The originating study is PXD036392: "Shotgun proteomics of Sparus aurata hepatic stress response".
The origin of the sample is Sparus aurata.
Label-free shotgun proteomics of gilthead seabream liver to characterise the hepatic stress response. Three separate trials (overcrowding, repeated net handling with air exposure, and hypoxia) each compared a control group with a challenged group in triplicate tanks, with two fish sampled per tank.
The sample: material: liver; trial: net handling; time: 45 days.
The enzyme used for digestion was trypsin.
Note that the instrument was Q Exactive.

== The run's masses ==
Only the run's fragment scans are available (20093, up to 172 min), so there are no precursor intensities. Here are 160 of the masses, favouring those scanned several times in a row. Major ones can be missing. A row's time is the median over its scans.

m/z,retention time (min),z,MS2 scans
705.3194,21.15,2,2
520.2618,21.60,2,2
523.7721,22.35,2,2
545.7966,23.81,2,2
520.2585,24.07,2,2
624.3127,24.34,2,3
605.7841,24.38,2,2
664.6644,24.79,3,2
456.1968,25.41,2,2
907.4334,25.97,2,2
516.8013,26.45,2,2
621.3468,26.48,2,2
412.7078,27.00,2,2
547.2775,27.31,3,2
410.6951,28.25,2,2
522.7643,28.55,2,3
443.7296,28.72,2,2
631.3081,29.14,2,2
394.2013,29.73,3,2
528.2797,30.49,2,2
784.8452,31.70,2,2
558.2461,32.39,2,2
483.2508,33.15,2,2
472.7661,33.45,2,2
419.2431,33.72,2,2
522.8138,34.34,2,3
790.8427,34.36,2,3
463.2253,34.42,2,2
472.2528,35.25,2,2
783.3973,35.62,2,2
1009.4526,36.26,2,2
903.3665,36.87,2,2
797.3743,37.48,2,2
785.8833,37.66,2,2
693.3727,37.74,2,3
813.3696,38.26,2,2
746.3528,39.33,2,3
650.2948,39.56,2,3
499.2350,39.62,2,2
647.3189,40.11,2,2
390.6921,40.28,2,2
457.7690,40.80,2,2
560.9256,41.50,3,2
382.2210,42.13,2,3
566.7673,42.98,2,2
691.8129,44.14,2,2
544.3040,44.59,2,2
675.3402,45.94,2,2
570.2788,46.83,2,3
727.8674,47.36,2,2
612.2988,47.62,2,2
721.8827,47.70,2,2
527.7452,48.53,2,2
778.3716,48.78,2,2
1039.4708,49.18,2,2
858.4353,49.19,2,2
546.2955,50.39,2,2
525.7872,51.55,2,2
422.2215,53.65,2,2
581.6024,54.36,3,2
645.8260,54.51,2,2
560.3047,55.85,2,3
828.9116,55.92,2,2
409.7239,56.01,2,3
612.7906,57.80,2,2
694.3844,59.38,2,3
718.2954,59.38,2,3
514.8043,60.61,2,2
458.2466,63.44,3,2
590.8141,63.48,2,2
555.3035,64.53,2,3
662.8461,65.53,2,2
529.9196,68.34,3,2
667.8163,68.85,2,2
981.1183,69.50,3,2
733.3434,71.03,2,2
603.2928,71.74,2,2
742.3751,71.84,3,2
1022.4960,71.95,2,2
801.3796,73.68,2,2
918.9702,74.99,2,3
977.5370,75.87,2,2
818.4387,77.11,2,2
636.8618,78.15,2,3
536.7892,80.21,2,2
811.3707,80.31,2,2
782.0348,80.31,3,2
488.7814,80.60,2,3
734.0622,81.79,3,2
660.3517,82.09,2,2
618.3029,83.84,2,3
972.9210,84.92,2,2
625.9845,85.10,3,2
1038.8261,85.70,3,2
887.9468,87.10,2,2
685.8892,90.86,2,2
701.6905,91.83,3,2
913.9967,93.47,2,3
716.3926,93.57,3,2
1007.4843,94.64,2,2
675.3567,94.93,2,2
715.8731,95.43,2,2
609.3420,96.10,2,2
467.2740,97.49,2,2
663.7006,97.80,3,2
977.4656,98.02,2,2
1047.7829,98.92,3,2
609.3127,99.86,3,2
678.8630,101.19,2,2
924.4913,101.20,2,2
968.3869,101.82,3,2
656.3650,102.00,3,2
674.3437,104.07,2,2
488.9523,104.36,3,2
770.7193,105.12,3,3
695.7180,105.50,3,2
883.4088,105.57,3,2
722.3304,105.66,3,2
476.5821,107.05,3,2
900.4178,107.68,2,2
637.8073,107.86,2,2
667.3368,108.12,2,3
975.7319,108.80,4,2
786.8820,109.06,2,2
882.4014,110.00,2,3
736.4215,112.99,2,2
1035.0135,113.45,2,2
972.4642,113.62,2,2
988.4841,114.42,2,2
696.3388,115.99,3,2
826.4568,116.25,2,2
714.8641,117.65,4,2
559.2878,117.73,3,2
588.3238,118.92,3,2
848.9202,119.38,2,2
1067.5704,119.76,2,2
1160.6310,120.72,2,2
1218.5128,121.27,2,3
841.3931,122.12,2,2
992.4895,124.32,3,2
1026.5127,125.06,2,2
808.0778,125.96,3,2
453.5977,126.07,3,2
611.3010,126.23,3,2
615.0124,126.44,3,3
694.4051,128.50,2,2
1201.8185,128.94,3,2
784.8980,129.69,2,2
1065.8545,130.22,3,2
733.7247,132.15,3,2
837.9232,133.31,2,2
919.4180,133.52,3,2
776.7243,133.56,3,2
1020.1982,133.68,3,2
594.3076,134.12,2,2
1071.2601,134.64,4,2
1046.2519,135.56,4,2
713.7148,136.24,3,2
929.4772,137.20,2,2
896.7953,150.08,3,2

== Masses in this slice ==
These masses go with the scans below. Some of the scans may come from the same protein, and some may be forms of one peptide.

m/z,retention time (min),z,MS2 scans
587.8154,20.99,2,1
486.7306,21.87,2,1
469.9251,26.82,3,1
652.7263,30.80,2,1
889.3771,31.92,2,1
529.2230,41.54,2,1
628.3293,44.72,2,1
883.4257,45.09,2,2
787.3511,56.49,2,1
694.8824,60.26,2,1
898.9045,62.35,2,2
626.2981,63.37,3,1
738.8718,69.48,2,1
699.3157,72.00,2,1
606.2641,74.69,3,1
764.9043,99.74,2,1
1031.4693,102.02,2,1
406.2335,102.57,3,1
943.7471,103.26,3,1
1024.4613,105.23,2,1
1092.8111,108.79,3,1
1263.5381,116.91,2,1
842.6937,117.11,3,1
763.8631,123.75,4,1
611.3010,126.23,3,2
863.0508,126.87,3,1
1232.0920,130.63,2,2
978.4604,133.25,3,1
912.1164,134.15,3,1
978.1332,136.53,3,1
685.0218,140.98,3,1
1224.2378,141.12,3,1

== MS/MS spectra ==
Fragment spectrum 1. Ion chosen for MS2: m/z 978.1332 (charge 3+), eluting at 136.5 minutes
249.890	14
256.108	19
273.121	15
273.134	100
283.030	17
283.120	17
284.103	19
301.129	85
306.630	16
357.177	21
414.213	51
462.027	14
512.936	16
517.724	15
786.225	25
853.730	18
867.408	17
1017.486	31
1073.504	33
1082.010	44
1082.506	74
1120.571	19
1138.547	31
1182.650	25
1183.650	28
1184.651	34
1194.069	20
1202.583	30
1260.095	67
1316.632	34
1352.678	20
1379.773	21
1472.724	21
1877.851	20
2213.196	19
Annotation:
- 273.134: a2
- 301.129: b2
- 1082.506: y18²⁺ iso1
- 1260.095: y21²⁺
- 414.213: b3
- 1082.010: y18²⁺
- 1316.632: y22²⁺
- 1073.504: y18-NH3²⁺
- 1017.486: y17²⁺
- 1138.547: y19²⁺
- 1202.583: y20²⁺
- 357.177: IDQ internal
- 1194.069: y20-NH3²⁺
- 284.103: b2-NH3
- 283.120: b2-H2O
Possible peptides:
- NWIDQIEC[Carbamidomethyl]NGLESTLAQC[Carbamidomethyl]PQRPFR (confidence 90%)
Source protein: Soluble scavenger receptor cysteine-rich domain-containing protein SSC5D (LOC115573554, A0A671VY82)

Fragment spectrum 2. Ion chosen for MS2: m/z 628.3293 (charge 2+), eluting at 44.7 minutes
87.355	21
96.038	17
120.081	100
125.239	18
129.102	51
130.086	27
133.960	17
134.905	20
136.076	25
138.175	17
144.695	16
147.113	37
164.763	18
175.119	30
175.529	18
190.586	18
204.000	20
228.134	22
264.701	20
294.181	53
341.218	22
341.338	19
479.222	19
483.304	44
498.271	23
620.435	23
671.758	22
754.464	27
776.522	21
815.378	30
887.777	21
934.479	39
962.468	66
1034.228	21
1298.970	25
Annotation: no ion series assigned
Possible peptides: unidentified

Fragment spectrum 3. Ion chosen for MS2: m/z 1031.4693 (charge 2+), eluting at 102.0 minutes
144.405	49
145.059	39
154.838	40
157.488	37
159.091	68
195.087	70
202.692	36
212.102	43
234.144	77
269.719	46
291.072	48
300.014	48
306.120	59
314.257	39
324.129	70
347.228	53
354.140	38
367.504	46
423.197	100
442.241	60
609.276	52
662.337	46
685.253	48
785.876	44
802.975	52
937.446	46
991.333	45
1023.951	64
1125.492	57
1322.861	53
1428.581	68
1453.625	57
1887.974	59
Annotation:
- 423.197: b4
- 234.144: y2
- 195.087: b2
- 324.129: b3
- 159.091: immonium W
- 1428.581: b12
- 306.120: b3-H2O
- 1125.492: y9
- 347.228: y3
- 609.276: b5
- 937.446: b8
Possible peptides:
- HGEVWQTVC[Carbamidomethyl]DTDWTLSK (confidence 99%)
Source protein: a variant or close relative of Soluble scavenger receptor cysteine-rich domain-containing protein SSC5D (LOC115573554, A0A671VY82)

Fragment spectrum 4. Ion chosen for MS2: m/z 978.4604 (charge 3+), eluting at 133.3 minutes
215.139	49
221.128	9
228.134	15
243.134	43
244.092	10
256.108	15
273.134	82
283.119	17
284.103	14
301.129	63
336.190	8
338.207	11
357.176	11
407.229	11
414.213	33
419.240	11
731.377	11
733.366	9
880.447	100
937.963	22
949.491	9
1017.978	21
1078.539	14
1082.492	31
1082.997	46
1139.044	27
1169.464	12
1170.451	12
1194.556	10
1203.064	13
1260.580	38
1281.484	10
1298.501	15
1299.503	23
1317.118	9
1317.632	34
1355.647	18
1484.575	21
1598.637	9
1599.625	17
Relative to scan 1, the neutral mass is about 0.98 Da heavier. Shared peaks include that scan's b2 and b3. Moved by the same mass, divided by the ion's charge: scan 1's y17²⁺ to 1017.978, y18²⁺ to 1082.492, y19²⁺ to 1139.044, y20²⁺ to 1203.064, y21²⁺ to 1260.580.
Annotation:
- 880.447: y15²⁺
- 273.134: a2
- 301.129: b2
- 215.139: TL internal
- 1082.997: y18²⁺ iso1
- 243.134: IE internal
- 1260.580: y21²⁺
- 414.213: b3
- 1082.492: y18²⁺
- 1139.044: y19²⁺
- 937.963: y16²⁺
- 1017.978: y17²⁺
- 283.119: b2-H2O
- 284.103: b2-NH3
- 1203.064: y20²⁺
- 357.176: IDQ internal
- 419.240: y3
- 244.092: DQ internal
- 1194.556: y20-NH3²⁺
- 1317.118: y22²⁺
Possible peptides:
- NWIDQIEC[Carbamidomethyl]N[Deamidated]GLESTLAQC[Carbamidomethyl]PQRPFR (confidence 90%)
Source protein: Soluble scavenger receptor cysteine-rich domain-containing protein SSC5D (LOC115573554, A0A671VY82)

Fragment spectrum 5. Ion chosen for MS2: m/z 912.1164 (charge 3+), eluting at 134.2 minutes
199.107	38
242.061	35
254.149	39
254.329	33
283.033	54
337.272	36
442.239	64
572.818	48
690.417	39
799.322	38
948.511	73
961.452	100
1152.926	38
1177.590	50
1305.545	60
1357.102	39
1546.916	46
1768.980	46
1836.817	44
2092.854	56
Annotation:
- 961.452: y9
- 948.511: b9
- 1305.545: y12
- 572.818: b11²⁺
- 199.107: b2
Possible peptides:
- TPISDALHLPVWVDNDGNC[Carbamidomethyl]AALAER (confidence 60%)
Source protein: Bifunctional UDP-N-acetylglucosamine 2-epimerase/N-acetylmannosamine kinase (GNE, A0A671UWQ2), if the peptide is right

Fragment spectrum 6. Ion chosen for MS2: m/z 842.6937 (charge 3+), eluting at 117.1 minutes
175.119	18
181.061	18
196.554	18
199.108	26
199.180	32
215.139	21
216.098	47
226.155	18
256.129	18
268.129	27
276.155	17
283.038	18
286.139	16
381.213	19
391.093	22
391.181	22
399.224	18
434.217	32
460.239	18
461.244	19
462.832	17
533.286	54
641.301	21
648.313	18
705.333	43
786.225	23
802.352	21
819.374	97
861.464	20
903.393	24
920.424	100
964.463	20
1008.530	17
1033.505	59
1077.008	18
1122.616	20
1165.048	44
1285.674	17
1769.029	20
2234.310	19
Annotation:
- 920.424: y8
- 819.374: y7
- 1033.505: y9
- 533.286: y4
- 216.098: b2
- 705.333: y6
- 434.217: y3
- 903.393: y8-NH3
- 391.093: C[Carbamidomethyl]DD internal
- 215.139: LT internal
- 802.352: y7-NH3
- 641.301: b6-H2O
- 648.313: y5
- 175.119: y1
Possible peptides:
- SQWGTVC[Carbamidomethyl]DDEWELTNGDVVC[Carbamidomethyl]R (confidence 90%)
Source protein: a variant or close relative of Soluble scavenger receptor cysteine-rich domain-containing protein SSC5D (LOC115573554, A0A671VY82)

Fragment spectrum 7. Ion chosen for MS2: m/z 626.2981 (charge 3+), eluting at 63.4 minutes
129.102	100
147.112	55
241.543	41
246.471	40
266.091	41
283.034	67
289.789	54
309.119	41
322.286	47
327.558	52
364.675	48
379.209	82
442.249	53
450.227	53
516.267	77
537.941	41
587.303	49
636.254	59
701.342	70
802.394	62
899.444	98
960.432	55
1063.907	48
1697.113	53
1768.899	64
Annotation:
- 899.444: y8
- 379.209: y3
- 516.267: y4
- 701.342: y6
- 802.394: y7
- 636.254: b6
- 960.432: b10-H2O
- 450.227: y8²⁺
- 587.303: y5
Possible peptides:
- [Gln->pyro-Glu]-QLGC[Carbamidomethyl]GHAISAPTNAHFGR (confidence 90%)
Source protein: Soluble scavenger receptor cysteine-rich domain-containing protein SSC5D (LOC115573554, A0A671VY82)

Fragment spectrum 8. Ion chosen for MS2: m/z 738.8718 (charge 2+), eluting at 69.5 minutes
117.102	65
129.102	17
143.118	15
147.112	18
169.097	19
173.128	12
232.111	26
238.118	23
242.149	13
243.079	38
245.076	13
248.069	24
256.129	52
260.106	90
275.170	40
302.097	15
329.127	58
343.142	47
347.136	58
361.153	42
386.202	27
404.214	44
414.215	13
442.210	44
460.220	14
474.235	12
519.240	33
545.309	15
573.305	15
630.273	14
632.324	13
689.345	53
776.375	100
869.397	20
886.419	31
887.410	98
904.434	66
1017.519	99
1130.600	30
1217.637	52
Annotation:
- 776.375: y8
- 1017.519: y10
- 887.410: y9-NH3
- 260.106: b2
- 904.434: y9
- 329.127: b3-H2O
- 347.136: b3
- 689.345: y7
- 1217.637: y12
- 343.142: C[Carbamidomethyl]SL-H2O internal
- 442.210: b4-H2O
- 404.214: y4
- 361.153: C[Carbamidomethyl]SL internal
- 275.170: y3
- 519.240: y5
- 886.419: y9-H2O
- 1130.600: y11
- 386.202: y4-H2O
- 232.111: a2
- 248.069: C[Carbamidomethyl]S internal
- 147.112: y1
- 129.102: y1-H2O
- 545.309: a5
- 573.305: b5
- 302.097: DEG internal
- 460.220: b4
- 242.149: IQ internal
- 245.076: DE internal
- 632.324: y6
- 474.235: C[Carbamidomethyl]SLI internal
Possible peptides:
- VC[Carbamidomethyl]SLIQSGLDEGAK (confidence 99%)
Source protein: Methylmalonate-semialdehyde/malonate-semialdehyde dehydrogenase [acylating], mitochondrial (ALDH6A1, A0A671UE45)

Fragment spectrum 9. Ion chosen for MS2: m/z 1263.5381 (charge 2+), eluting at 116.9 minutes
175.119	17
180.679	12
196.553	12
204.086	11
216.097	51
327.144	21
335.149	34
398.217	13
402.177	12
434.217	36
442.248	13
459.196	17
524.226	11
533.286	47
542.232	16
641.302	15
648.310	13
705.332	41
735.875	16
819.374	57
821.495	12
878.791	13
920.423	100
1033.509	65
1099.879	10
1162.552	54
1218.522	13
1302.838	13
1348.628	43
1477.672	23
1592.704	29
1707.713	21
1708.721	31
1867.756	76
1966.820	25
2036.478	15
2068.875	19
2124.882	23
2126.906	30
Same neutral mass as scan 6, at another charge and at about the same time. Shared peaks include that scan's y1, y3, y4, y5, y6, y7, y8 and y9.
Annotation:
- 920.423: y8
- 1867.756: y15
- 1033.509: y9
- 819.374: y7
- 1162.552: y10
- 216.097: b2
- 533.286: y4
- 1348.628: y11
- 705.332: y6
- 434.217: y3
- 335.149: y2
- 1592.704: y13
- 1966.820: y16
- 2124.882: y18
- 1477.672: y12
- 175.119: y1
- 459.196: b4
- 542.232: b5-H2O
- 641.302: b6-H2O
- 648.310: y5
- 402.177: b3
Possible peptides:
- SQWGTVC[Carbamidomethyl]DDEWELTNGDVVC[Carbamidomethyl]R (confidence 99%)
Source protein: a variant or close relative of Soluble scavenger receptor cysteine-rich domain-containing protein SSC5D (LOC115573554, A0A671VY82)

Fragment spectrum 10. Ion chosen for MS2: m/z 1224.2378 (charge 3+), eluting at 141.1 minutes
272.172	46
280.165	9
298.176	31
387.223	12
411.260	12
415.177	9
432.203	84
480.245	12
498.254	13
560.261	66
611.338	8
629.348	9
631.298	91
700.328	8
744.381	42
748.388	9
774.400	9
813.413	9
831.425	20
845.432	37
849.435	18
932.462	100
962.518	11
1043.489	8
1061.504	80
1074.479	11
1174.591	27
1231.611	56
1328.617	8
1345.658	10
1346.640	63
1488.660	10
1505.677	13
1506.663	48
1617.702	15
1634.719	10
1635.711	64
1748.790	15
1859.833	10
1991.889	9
Annotation:
- 932.462: y8
- 631.298: y5
- 432.203: y3
- 1061.504: y9
- 560.261: y4
- 1635.711: y14
- 1346.640: y12
- 1231.611: y11
- 1506.663: y13
- 272.172: y2
- 744.381: y6
- 845.432: y7
- 298.176: b3-H2O
- 1174.591: y10
- 831.425: b8-H2O
- 849.435: b8
- 1748.790: y15
- 1617.702: y14-H2O
- 387.223: TTIA internal
- 411.260: b4-H2O
- 962.518: b9
- 1488.660: y13-H2O
- 1859.833: y16-NH3
- 415.177: y3-NH3
- 629.348: b6
- 1991.889: y17
- 774.400: b7-H2O
- 1328.617: y12-H2O
- 611.338: b6-H2O
- 1043.489: y9-H2O
Possible peptides:
- ITTIAEYGIGSGQTWTDQIEC[Carbamidomethyl]N[Deamidated]GLESTLAQC[Carbamidomethyl]PR (confidence 98%)
Source protein: a variant or close relative of Soluble scavenger receptor cysteine-rich domain-containing protein SSC5D (LOC115573554, A0A671VY82)

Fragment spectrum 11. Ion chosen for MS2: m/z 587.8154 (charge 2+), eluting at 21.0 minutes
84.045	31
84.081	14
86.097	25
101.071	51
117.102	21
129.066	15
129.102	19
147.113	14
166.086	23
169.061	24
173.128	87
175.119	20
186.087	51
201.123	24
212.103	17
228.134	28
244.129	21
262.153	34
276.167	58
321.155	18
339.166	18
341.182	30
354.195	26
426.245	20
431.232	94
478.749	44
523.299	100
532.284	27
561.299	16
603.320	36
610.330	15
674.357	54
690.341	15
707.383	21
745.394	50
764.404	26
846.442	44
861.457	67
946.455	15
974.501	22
Annotation:
- 173.128: a2
- 276.167: y2
- 674.357: y7
- 101.071: immonium Q
- 745.394: y8
- 846.442: y9
- 478.749: y10-H2O²⁺
- 603.320: y6
- 84.045: immonium Q-NH3
- 532.284: y5
- 201.123: b2
- 974.501: y10
- 244.129: TAA internal
- 175.119: y1
Possible peptides:
- TVQTAAANAATR (confidence 99%)
Source protein: Secretory carrier-associated membrane protein (scamp1, A0A671V1C2)

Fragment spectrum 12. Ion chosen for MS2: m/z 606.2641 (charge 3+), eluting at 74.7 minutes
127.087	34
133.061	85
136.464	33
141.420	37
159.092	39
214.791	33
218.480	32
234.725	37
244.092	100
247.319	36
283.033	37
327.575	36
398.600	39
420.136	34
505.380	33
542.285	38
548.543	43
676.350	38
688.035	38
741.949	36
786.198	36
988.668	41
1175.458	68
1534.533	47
Annotation:
- 244.092: b2
- 1175.458: y10
- 159.092: immonium W
Possible peptides:
- DQVWLDDVEC[Carbamidomethyl]SGHEK (confidence 60%)
Source protein: Soluble scavenger receptor cysteine-rich domain-containing protein SSC5D (LOC115573554, A0A671VY82), if the peptide is right

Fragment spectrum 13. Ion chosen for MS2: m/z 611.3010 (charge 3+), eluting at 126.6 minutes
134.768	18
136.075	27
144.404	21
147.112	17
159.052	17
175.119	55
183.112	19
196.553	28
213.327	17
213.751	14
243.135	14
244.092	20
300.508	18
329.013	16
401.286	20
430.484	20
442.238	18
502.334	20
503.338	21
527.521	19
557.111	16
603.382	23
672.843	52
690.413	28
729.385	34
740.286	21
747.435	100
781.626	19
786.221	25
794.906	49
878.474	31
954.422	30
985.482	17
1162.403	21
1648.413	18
Annotation:
- 747.435: y7
- 175.119: y1
- 672.843: y12²⁺
- 794.906: y14²⁺
- 729.385: y13²⁺
- 878.474: y8
- 954.422: b9
- 690.413: y6
- 603.382: y5
- 740.286: b7
- 244.092: b3
- 502.334: y4
- 401.286: y3
Possible peptides:
- GGEMIETLTMGSTTLIR with a sodium ion in place of a proton (+21.982 Da); the site is not settled (confidence 90%)
Source protein: Fatty acid-binding protein, liver-type (Q4QY75)

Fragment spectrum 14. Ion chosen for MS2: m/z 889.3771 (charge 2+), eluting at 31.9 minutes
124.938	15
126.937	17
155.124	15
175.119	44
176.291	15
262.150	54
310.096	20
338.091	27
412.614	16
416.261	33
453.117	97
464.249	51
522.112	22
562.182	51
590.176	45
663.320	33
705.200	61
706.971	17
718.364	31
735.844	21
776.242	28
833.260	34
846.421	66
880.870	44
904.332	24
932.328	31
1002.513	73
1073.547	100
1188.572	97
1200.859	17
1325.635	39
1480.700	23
Annotation:
- 1073.547: y10
- 453.117: b4
- 1188.572: y11
- 1002.513: y9
- 846.421: y7
- 705.200: b6
- 562.182: a5
- 590.176: b5
- 175.119: y1
- 880.870: p-NH3²⁺
- 1325.635: y12
- 833.260: b8
- 416.261: y3
- 663.320: y12²⁺
- 932.328: b9
- 718.364: y6
- 776.242: b7
- 338.091: b3
- 904.332: a9
- 310.096: a3
Possible peptides:
- C[Pyro-carbamidomethyl]GHDHDAGVQC[Carbamidomethyl]AAQIR (confidence 70%)
Source protein: Soluble scavenger receptor cysteine-rich domain-containing protein SSC5D (LOC115573554, A0A671VY82), if the peptide is right

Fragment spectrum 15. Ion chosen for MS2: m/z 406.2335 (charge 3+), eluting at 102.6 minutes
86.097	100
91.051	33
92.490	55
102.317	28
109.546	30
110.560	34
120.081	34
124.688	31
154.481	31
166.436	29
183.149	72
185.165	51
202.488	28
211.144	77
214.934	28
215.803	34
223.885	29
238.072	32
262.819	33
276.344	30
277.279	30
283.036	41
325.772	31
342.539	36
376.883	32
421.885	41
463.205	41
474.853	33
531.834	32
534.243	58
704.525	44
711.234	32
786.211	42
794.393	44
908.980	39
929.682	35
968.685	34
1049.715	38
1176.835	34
Annotation:
- 86.097: immonium L/I
- 534.243: y4
- 185.165: a2
- 794.393: y6
- 463.205: y3
- 120.081: immonium F
Possible peptides:
- VIPLFIAQC[Carbamidomethyl]R (confidence 90%)
Source protein: Alcohol dehydrogenase 1-like (LOC115566408, A0A671WYC0)

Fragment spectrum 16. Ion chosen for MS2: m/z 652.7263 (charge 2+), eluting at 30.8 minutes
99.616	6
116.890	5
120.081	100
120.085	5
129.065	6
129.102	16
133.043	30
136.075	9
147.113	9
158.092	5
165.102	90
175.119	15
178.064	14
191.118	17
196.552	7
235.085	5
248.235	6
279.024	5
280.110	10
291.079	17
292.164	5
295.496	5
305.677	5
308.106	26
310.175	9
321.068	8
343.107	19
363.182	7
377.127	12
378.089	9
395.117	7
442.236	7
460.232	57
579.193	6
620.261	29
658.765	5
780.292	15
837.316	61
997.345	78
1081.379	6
Annotation:
- 120.081: immonium F
- 997.345: y8
- 837.316: y7
- 460.232: y4
- 133.043: immonium C(cam)
- 620.261: y5
- 308.106: b2
- 780.292: y6
- 175.119: y1
- 280.110: a2
- 378.089: C[Carbamidomethyl]C[Carbamidomethyl]G internal
- 321.068: C[Carbamidomethyl]C[Carbamidomethyl] internal
- 363.182: y3
- 579.193: y9²⁺
- 158.092: y1-NH3
Possible peptides:
- FC[Carbamidomethyl]C[Carbamidomethyl]GC[Carbamidomethyl]C[Carbamidomethyl]PGMR (confidence 99%)
Source protein: Hepcidin (hamp, B2RFG6)

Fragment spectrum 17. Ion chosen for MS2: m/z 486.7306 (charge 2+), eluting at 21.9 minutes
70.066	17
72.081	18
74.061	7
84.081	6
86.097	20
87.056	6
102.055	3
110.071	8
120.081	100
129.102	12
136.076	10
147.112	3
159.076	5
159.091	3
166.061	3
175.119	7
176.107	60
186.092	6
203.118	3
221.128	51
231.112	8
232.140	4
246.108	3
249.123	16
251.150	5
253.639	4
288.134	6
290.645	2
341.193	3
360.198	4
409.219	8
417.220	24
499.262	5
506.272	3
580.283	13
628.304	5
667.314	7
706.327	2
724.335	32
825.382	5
Annotation:
- 120.081: immonium F
- 221.128: a2
- 724.335: y7
- 417.220: y4
- 249.123: b2
- 580.283: y5
- 136.076: immonium Y
- 231.112: b2-H2O
- 175.119: y1
- 74.061: immonium T
- 667.314: y6
- 288.134: b3-H2O
- 825.382: y8
- 159.076: TG internal
- 232.140: y2
- 360.198: y3
- 246.108: TGS internal
- 290.645: y5²⁺
- 706.327: y7-H2O
Possible peptides:
- FTGSYGQGR (confidence 99%)
Source protein: Soluble scavenger receptor cysteine-rich domain-containing protein SSC5D (LOC115573554, A0A671VY82)

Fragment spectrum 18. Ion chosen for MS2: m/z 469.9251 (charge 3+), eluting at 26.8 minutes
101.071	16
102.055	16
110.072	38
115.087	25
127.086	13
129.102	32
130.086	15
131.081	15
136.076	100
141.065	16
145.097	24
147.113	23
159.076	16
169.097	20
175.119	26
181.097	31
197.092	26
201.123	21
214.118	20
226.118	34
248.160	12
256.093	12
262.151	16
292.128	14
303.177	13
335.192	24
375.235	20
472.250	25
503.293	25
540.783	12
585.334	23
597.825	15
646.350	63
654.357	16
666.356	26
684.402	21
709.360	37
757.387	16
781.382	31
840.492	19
Annotation:
- 110.072: immonium H
- 129.102: y1-H2O
- 197.092: b2-NH3
- 472.250: y4
- 335.192: y3
- 585.334: y5
- 147.113: y1
- 684.402: y6
- 214.118: b2
- 840.492: y8
- 101.071: immonium Q
- 102.055: immonium E
- 597.825: y11²⁺
- 130.086: y1-NH3
- 248.160: y2
- 540.783: y10-NH3²⁺
Possible peptides:
- VNPQEGVVLHSTK (confidence 99%)
Source protein: Bifunctional UDP-N-acetylglucosamine 2-epimerase/N-acetylmannosamine kinase (GNE, A0A671UWQ2)
Probable second peptide in the scan: GTDYQLSR [z=2] - b2 159.076, y1 175.119, y2 262.151, y3 375.235, y4 503.293, y5 666.356, y6 781.382

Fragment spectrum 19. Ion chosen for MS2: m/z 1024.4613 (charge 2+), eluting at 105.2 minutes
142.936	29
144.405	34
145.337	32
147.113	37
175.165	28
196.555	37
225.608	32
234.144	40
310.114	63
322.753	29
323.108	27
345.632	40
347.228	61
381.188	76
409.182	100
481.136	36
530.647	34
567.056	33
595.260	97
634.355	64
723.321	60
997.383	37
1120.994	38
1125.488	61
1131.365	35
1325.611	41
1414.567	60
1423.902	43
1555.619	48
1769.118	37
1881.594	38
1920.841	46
Annotation:
- 409.182: b4
- 595.260: b5
- 381.188: a4
- 634.355: y5
- 310.114: b3
- 1125.488: y9
- 347.228: y3
- 723.321: b6
- 1414.567: b12
- 1325.611: y11
- 234.144: y2
- 147.113: y1
Possible peptides:
- HGDVWQTVC[Carbamidomethyl]DTDWTLSK (confidence 99%)
Source protein: Soluble scavenger receptor cysteine-rich domain-containing protein SSC5D (LOC115573554, A0A671VY82)

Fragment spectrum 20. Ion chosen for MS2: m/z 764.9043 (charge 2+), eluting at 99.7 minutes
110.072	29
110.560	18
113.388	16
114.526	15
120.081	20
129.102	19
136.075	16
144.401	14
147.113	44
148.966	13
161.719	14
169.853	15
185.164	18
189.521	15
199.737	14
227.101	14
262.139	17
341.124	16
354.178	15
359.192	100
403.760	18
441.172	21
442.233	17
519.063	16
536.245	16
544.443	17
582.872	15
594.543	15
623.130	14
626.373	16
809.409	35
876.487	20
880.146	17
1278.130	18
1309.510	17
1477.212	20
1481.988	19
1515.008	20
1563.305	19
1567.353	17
Annotation:
- 359.192: y3
- 147.113: y1
- 809.409: b8
- 110.072: immonium H
- 441.172: b4
- 876.487: y8
- 120.081: immonium F
- 129.102: y1-H2O
- 262.139: y2
- 536.245: b5-H2O
Possible peptides:
- DSHTIVGVFTIPDK (confidence 90%)
Source protein: Aldehyde dehydrogenase 1 family member L1 (ALDH1L1, A0A671UEE5)

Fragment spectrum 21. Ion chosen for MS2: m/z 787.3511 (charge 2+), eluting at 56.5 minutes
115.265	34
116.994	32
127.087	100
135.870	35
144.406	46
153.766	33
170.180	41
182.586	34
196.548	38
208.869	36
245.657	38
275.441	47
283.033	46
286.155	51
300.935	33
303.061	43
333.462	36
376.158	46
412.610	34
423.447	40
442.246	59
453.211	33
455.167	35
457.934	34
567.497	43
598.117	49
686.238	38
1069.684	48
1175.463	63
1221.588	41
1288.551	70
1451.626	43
Annotation:
- 1288.551: y11
- 1175.463: y10
- 286.155: b2
- 453.211: y4-NH3
Possible peptides:
- VWLDDVEC[Carbamidomethyl]SGHEK (confidence 60%)
Source protein: Soluble scavenger receptor cysteine-rich domain-containing protein SSC5D (LOC115573554, A0A671VY82), if the peptide is right

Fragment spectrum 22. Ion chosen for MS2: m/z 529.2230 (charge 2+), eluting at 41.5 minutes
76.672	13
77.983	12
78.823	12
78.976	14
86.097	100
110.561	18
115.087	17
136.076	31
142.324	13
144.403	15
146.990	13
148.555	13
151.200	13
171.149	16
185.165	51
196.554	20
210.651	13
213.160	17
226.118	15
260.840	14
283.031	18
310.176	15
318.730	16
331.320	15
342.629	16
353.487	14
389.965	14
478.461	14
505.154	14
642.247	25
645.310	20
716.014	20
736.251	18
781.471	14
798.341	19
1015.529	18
Annotation:
- 642.247: y4
- 798.341: y6
- 736.251: b6
Possible peptides:
- VC[Carbamidomethyl]GVC[Carbamidomethyl]C[Carbamidomethyl]RF (confidence 90%)
Source protein: Hepcidin (hamp, B2RFG6)

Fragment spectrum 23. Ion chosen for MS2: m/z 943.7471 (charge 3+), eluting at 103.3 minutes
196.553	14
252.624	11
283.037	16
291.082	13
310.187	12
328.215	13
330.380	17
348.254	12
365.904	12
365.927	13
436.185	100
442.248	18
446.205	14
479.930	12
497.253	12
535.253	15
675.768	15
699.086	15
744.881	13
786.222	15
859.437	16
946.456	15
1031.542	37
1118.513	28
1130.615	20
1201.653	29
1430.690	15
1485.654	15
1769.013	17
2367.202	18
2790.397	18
Annotation:
- 436.185: y3
- 1118.513: b11
- 859.437: y8
- 535.253: y4
- 946.456: y9
- 446.205: SNLM internal
Possible peptides:
- ISNLMIC[Carbamidomethyl]AGASGASSC[Carbamidomethyl]MGDSGGPLVC[Carbamidomethyl]EK (confidence 60%)
Source protein: chymotrypsin (CTRB2, A0A671VC77), if the peptide is right

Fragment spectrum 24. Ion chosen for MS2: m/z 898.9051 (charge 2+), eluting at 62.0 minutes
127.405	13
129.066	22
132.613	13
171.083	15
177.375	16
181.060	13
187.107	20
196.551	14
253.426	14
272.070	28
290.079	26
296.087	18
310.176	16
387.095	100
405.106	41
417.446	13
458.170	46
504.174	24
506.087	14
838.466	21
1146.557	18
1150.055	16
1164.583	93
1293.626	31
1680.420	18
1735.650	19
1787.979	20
Annotation:
- 387.095: b3-H2O
- 1164.583: y10
- 405.106: b3
- 1293.626: y11
- 272.070: b2-H2O
- 290.079: b2
- 504.174: b4
- 838.466: y7
- 310.176: y2
Possible peptides:
- EC[Carbamidomethyl]DVEPNDTVNTIYK (confidence 90%)
Source protein: Aldehyde dehydrogenase 1 family member L1 (ALDH1L1, A0A671UEE5)

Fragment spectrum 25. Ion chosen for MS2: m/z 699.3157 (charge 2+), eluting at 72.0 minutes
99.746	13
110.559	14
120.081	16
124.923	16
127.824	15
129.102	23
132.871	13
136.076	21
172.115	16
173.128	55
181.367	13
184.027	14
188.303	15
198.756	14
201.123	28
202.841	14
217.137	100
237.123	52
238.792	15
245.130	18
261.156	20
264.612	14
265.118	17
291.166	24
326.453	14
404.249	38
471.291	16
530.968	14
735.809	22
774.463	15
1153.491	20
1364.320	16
Annotation:
- 217.137: a2
- 404.249: y4
- 291.166: y3
- 129.102: y1-H2O
- 1153.491: y10
- 245.130: b2
- 120.081: immonium F
Possible peptides:
- MIEQDDFDIGSK (confidence 90%)
Source protein: Bifunctional UDP-N-acetylglucosamine 2-epimerase/N-acetylmannosamine kinase (GNE, A0A671UWQ2)

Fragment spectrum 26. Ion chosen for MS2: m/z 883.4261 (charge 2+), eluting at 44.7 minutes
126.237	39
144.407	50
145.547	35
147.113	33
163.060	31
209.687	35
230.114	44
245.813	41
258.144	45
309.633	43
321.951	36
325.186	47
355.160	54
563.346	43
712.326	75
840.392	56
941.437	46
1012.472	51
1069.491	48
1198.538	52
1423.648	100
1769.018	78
Annotation:
- 1423.648: y12
- 712.326: y12²⁺
- 840.392: y6
- 355.160: PQE internal
- 1198.538: y10
- 1012.472: y8
- 1069.491: y9
- 325.186: b3-H2O
- 941.437: y7
- 258.144: y2-NH3
- 230.114: TQ internal
- 147.113: y1
Possible peptides:
- ITQPQEGATYEC[Carbamidomethyl]IQK (confidence 99%)
Source protein: Aldehyde dehydrogenase 1 family member L1 (ALDH1L1, A0A671UEE5)

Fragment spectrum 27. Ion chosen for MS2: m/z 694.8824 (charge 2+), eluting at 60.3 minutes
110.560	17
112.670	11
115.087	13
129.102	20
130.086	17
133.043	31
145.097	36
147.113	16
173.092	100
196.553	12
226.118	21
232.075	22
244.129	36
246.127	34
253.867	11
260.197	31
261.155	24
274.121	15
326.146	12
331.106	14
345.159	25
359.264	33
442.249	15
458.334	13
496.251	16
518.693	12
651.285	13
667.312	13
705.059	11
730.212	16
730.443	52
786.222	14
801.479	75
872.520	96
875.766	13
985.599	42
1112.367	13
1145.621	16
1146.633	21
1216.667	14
Annotation:
- 173.092: b2
- 872.520: y9
- 801.479: y8
- 730.443: y7
- 985.599: y10
- 145.097: a2
- 244.129: b3
- 246.127: C[Carbamidomethyl]L-CO internal
- 359.264: y3
- 133.043: immonium C(cam)
- 260.197: y2
- 345.159: AC[Carbamidomethyl]L internal
- 232.075: AC[Carbamidomethyl] internal
- 226.118: b3-H2O
- 1146.633: y11 iso1
- 129.102: y1-H2O
- 130.086: y1-NH3
- 147.113: y1
- 1145.621: y11
- 274.121: C[Carbamidomethyl]L internal
- 1216.667: y12
- 458.334: y4
Possible peptides:
- TAAC[Carbamidomethyl]LAAGNTVVLK (confidence 99%)
Source protein: Aldehyde dehydrogenase 1 family member L1 (ALDH1L1, A0A671UEE5)

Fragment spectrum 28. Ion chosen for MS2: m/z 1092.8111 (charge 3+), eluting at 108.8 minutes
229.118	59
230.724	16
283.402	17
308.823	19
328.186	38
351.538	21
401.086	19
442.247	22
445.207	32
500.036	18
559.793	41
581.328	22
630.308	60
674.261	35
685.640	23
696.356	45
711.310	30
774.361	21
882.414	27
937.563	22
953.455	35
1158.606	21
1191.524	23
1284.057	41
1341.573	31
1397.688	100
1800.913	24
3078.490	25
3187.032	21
Annotation:
- 229.118: b2
- 328.186: b3
- 711.310: b6
- 774.361: y12²⁺
Possible peptides:
- VEVMHDGQWGTVC[Carbamidomethyl]DDEWDLRDAEVVC[Carbamidomethyl]R (confidence 60%)
Source protein: Soluble scavenger receptor cysteine-rich domain-containing protein SSC5D (LOC115573554, A0A671VY82), if the peptide is right

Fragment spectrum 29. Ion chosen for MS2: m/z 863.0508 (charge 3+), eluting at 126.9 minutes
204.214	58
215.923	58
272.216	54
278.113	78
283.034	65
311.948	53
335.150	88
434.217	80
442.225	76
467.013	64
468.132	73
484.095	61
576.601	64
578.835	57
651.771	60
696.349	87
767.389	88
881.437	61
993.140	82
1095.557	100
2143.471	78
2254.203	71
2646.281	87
Annotation:
- 1095.557: y9
- 767.389: y6
- 335.150: y2
- 696.349: y5
- 434.217: y3
- 881.437: y7
Possible peptides:
- SQWGTVC[Carbamidomethyl]DDQWELTNAYVVC[Carbamidomethyl]R (confidence 90%)
Source protein: a variant or close relative of Soluble scavenger receptor cysteine-rich domain-containing protein SSC5D (LOC115573554, A0A671VY82)

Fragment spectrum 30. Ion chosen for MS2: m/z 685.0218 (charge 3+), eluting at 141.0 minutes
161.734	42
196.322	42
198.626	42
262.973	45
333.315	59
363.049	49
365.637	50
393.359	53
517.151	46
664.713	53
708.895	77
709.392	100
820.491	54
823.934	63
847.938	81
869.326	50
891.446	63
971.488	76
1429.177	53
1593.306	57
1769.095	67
Annotation:
- 709.392: y12²⁺ iso1
- 847.938: y14²⁺
- 708.895: y12²⁺
- 891.446: b16²⁺
Possible peptides:
- LGTSDYFGEIALLMNRPR (confidence 60%)
Source protein: cAMP-dependent protein kinase type I-alpha regulatory subunit (PRKAR1A, A0A671UCD8), if the peptide is right

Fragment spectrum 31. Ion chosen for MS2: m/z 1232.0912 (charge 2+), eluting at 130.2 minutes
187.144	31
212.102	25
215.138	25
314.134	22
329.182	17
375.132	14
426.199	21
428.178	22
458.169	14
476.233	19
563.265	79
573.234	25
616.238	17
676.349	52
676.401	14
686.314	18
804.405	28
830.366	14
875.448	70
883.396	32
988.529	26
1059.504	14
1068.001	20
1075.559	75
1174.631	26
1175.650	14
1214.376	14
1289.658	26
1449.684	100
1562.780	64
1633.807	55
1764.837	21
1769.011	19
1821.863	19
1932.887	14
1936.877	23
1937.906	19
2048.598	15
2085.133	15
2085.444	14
Annotation:
- 1449.684: y13
- 563.265: y5
- 1075.559: y10
- 875.448: y8
- 1562.780: y14
- 1633.807: y15
- 676.349: y6
- 883.396: b9-H2O
- 187.144: a2
- 804.405: y7
- 988.529: y9
- 1289.658: y12
- 1174.631: y11
- 212.102: NP internal
- 573.234: PTDGMA internal
- 215.138: b2
- 1936.877: y18
- 428.178: NPTD internal
- 314.134: PTD internal
- 1764.837: y16
- 1068.001: y20²⁺
- 476.233: y4
- 1821.863: y17
- 329.182: b3
- 830.366: b8
- 375.132: C[Carbamidomethyl]DV internal
Possible peptides:
- TINPTDGMAIC[Carbamidomethyl]DVSLAQISDVDK (confidence 99%)
Source protein: Aldehyde dehydrogenase 1 family member L1 (ALDH1L1, A0A671UEE5)

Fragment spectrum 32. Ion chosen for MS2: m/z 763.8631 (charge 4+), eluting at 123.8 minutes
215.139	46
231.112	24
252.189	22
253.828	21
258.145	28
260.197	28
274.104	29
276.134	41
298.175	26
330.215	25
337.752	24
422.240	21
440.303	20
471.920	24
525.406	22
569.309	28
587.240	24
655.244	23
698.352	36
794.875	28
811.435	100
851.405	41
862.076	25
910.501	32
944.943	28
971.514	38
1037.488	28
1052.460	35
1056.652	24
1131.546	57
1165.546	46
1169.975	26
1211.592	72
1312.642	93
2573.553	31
Annotation:
- 1131.546: y10
- 1165.546: b11
- 851.405: y15²⁺
- 276.134: b3
- 971.514: y9
- 1052.460: b10
- 794.875: y14²⁺
- 260.197: y2
Possible peptides:
- GAFFGEGKEEIWLDDVQC[Carbamidomethyl]TGHESSLLK (confidence 90%)
Source protein: Soluble scavenger receptor cysteine-rich domain-containing protein SSC5D (LOC115573554, A0A671VY82)

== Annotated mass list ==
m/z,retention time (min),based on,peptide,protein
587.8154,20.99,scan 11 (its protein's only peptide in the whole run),TVQTAAANAATR,scamp1 (rests on one peptide)
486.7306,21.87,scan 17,FTGSYGQGR,Soluble scavenger receptor cysteine-rich domain-containing protein SSC5D (A0A671VY82)
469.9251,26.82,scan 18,VNPQEGVVLHSTK,GNE
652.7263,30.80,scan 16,FC[Carbamidomethyl]C[Carbamidomethyl]GC[Carbamidomethyl]C[Carbamidomethyl]PGMR,hamp
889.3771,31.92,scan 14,C[Pyro-carbamidomethyl]GHDHDAGVQC[Carbamidomethyl]AAQIR (uncertain),"Soluble scavenger receptor cysteine-rich domain-containing protein SSC5D (A0A671VY82), if the peptide is right"
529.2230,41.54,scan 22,VC[Carbamidomethyl]GVC[Carbamidomethyl]C[Carbamidomethyl]RF,hamp
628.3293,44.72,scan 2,unassigned,-
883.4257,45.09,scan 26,ITQPQEGATYEC[Carbamidomethyl]IQK,ALDH1L1
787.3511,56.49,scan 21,VWLDDVEC[Carbamidomethyl]SGHEK (uncertain),"Soluble scavenger receptor cysteine-rich domain-containing protein SSC5D (A0A671VY82), if the peptide is right"
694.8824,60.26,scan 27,TAAC[Carbamidomethyl]LAAGNTVVLK,ALDH1L1
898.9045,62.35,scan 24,EC[Carbamidomethyl]DVEPNDTVNTIYK,ALDH1L1
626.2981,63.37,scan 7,[Gln->pyro-Glu]-QLGC[Carbamidomethyl]GHAISAPTNAHFGR,Soluble scavenger receptor cysteine-rich domain-containing protein SSC5D (A0A671VY82)
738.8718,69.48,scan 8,VC[Carbamidomethyl]SLIQSGLDEGAK,ALDH6A1
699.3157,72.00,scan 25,MIEQDDFDIGSK,GNE
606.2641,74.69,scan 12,DQVWLDDVEC[Carbamidomethyl]SGHEK (uncertain),"Soluble scavenger receptor cysteine-rich domain-containing protein SSC5D (A0A671VY82), if the peptide is right"
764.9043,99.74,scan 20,DSHTIVGVFTIPDK,ALDH1L1
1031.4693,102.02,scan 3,HGEVWQTVC[Carbamidomethyl]DTDWTLSK,a variant or close relative of Soluble scavenger receptor cysteine-rich domain-containing protein SSC5D (A0A671VY82)
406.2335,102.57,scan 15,VIPLFIAQC[Carbamidomethyl]R,Alcohol dehydrogenase 1-like (A0A671WYC0)
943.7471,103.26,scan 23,ISNLMIC[Carbamidomethyl]AGASGASSC[Carbamidomethyl]MGDSGGPLVC[Carbamidomethyl]EK (uncertain),"CTRB2, if the peptide is right"
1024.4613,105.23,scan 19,HGDVWQTVC[Carbamidomethyl]DTDWTLSK,Soluble scavenger receptor cysteine-rich domain-containing protein SSC5D (A0A671VY82)
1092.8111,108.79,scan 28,VEVMHDGQWGTVC[Carbamidomethyl]DDEWDLRDAEVVC[Carbamidomethyl]R (uncertain),"Soluble scavenger receptor cysteine-rich domain-containing protein SSC5D (A0A671VY82), if the peptide is right"
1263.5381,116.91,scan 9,SQWGTVC[Carbamidomethyl]DDEWELTNGDVVC[Carbamidomethyl]R,a variant or close relative of Soluble scavenger receptor cysteine-rich domain-containing protein SSC5D (A0A671VY82)
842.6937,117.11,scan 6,SQWGTVC[Carbamidomethyl]DDEWELTNGDVVC[Carbamidomethyl]R,a variant or close relative of Soluble scavenger receptor cysteine-rich domain-containing protein SSC5D (A0A671VY82)
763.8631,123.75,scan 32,GAFFGEGKEEIWLDDVQC[Carbamidomethyl]TGHESSLLK,Soluble scavenger receptor cysteine-rich domain-containing protein SSC5D (A0A671VY82)
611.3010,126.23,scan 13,GGEMIETLTMGSTTLIR with a sodium ion in place of a proton (+21.982 Da); the site is not settled,"Fatty acid-binding protein, liver-type (Q4QY75)"
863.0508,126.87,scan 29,SQWGTVC[Carbamidomethyl]DDQWELTNAYVVC[Carbamidomethyl]R,a variant or close relative of Soluble scavenger receptor cysteine-rich domain-containing protein SSC5D (A0A671VY82)
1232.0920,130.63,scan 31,TINPTDGMAIC[Carbamidomethyl]DVSLAQISDVDK,ALDH1L1
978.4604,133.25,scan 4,NWIDQIEC[Carbamidomethyl]N[Deamidated]GLESTLAQC[Carbamidomethyl]PQRPFR,Soluble scavenger receptor cysteine-rich domain-containing protein SSC5D (A0A671VY82)
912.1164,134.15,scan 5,TPISDALHLPVWVDNDGNC[Carbamidomethyl]AALAER (uncertain),"GNE, if the peptide is right"
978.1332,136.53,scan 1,NWIDQIEC[Carbamidomethyl]NGLESTLAQC[Carbamidomethyl]PQRPFR,Soluble scavenger receptor cysteine-rich domain-containing protein SSC5D (A0A671VY82)
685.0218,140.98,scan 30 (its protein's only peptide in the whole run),LGTSDYFGEIALLMNRPR (uncertain),"PRKAR1A, if the peptide is right (rests on one peptide)"
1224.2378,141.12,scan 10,ITTIAEYGIGSGQTWTDQIEC[Carbamidomethyl]N[Deamidated]GLESTLAQC[Carbamidomethyl]PR,a variant or close relative of Soluble scavenger receptor cysteine-rich domain-containing protein SSC5D (A0A671VY82)

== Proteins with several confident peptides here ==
- Scans 1, 3, 4, 6, 7, 9, 10, 17, 19, 29 and 32: 9 peptides of Soluble scavenger receptor cysteine-rich domain-containing protein SSC5D (LOC115573554, A0A671VY82) or of its close relatives. Scans 12, 14, 21 and 28 may belong here too.
- Scans 16 and 22: 2 peptides of Hepcidin (hamp, B2RFG6). These scans cover residues 71-88 of its 88 residues.
- Scans 18 and 25: 2 peptides of Bifunctional UDP-N-acetylglucosamine 2-epimerase/N-acetylmannosamine kinase (GNE, A0A671UWQ2). These scans cover residues 101-112 and 520-532 of its 764 residues. Scan 5 may belong here too.
- Scans 20, 24, 26, 27 and 31: 5 peptides of Aldehyde dehydrogenase 1 family member L1 (ALDH1L1, A0A671UEE5). These scans cover residues 42-55, 171-185, 211-225, 489-511 and 632-645 of its 950 residues.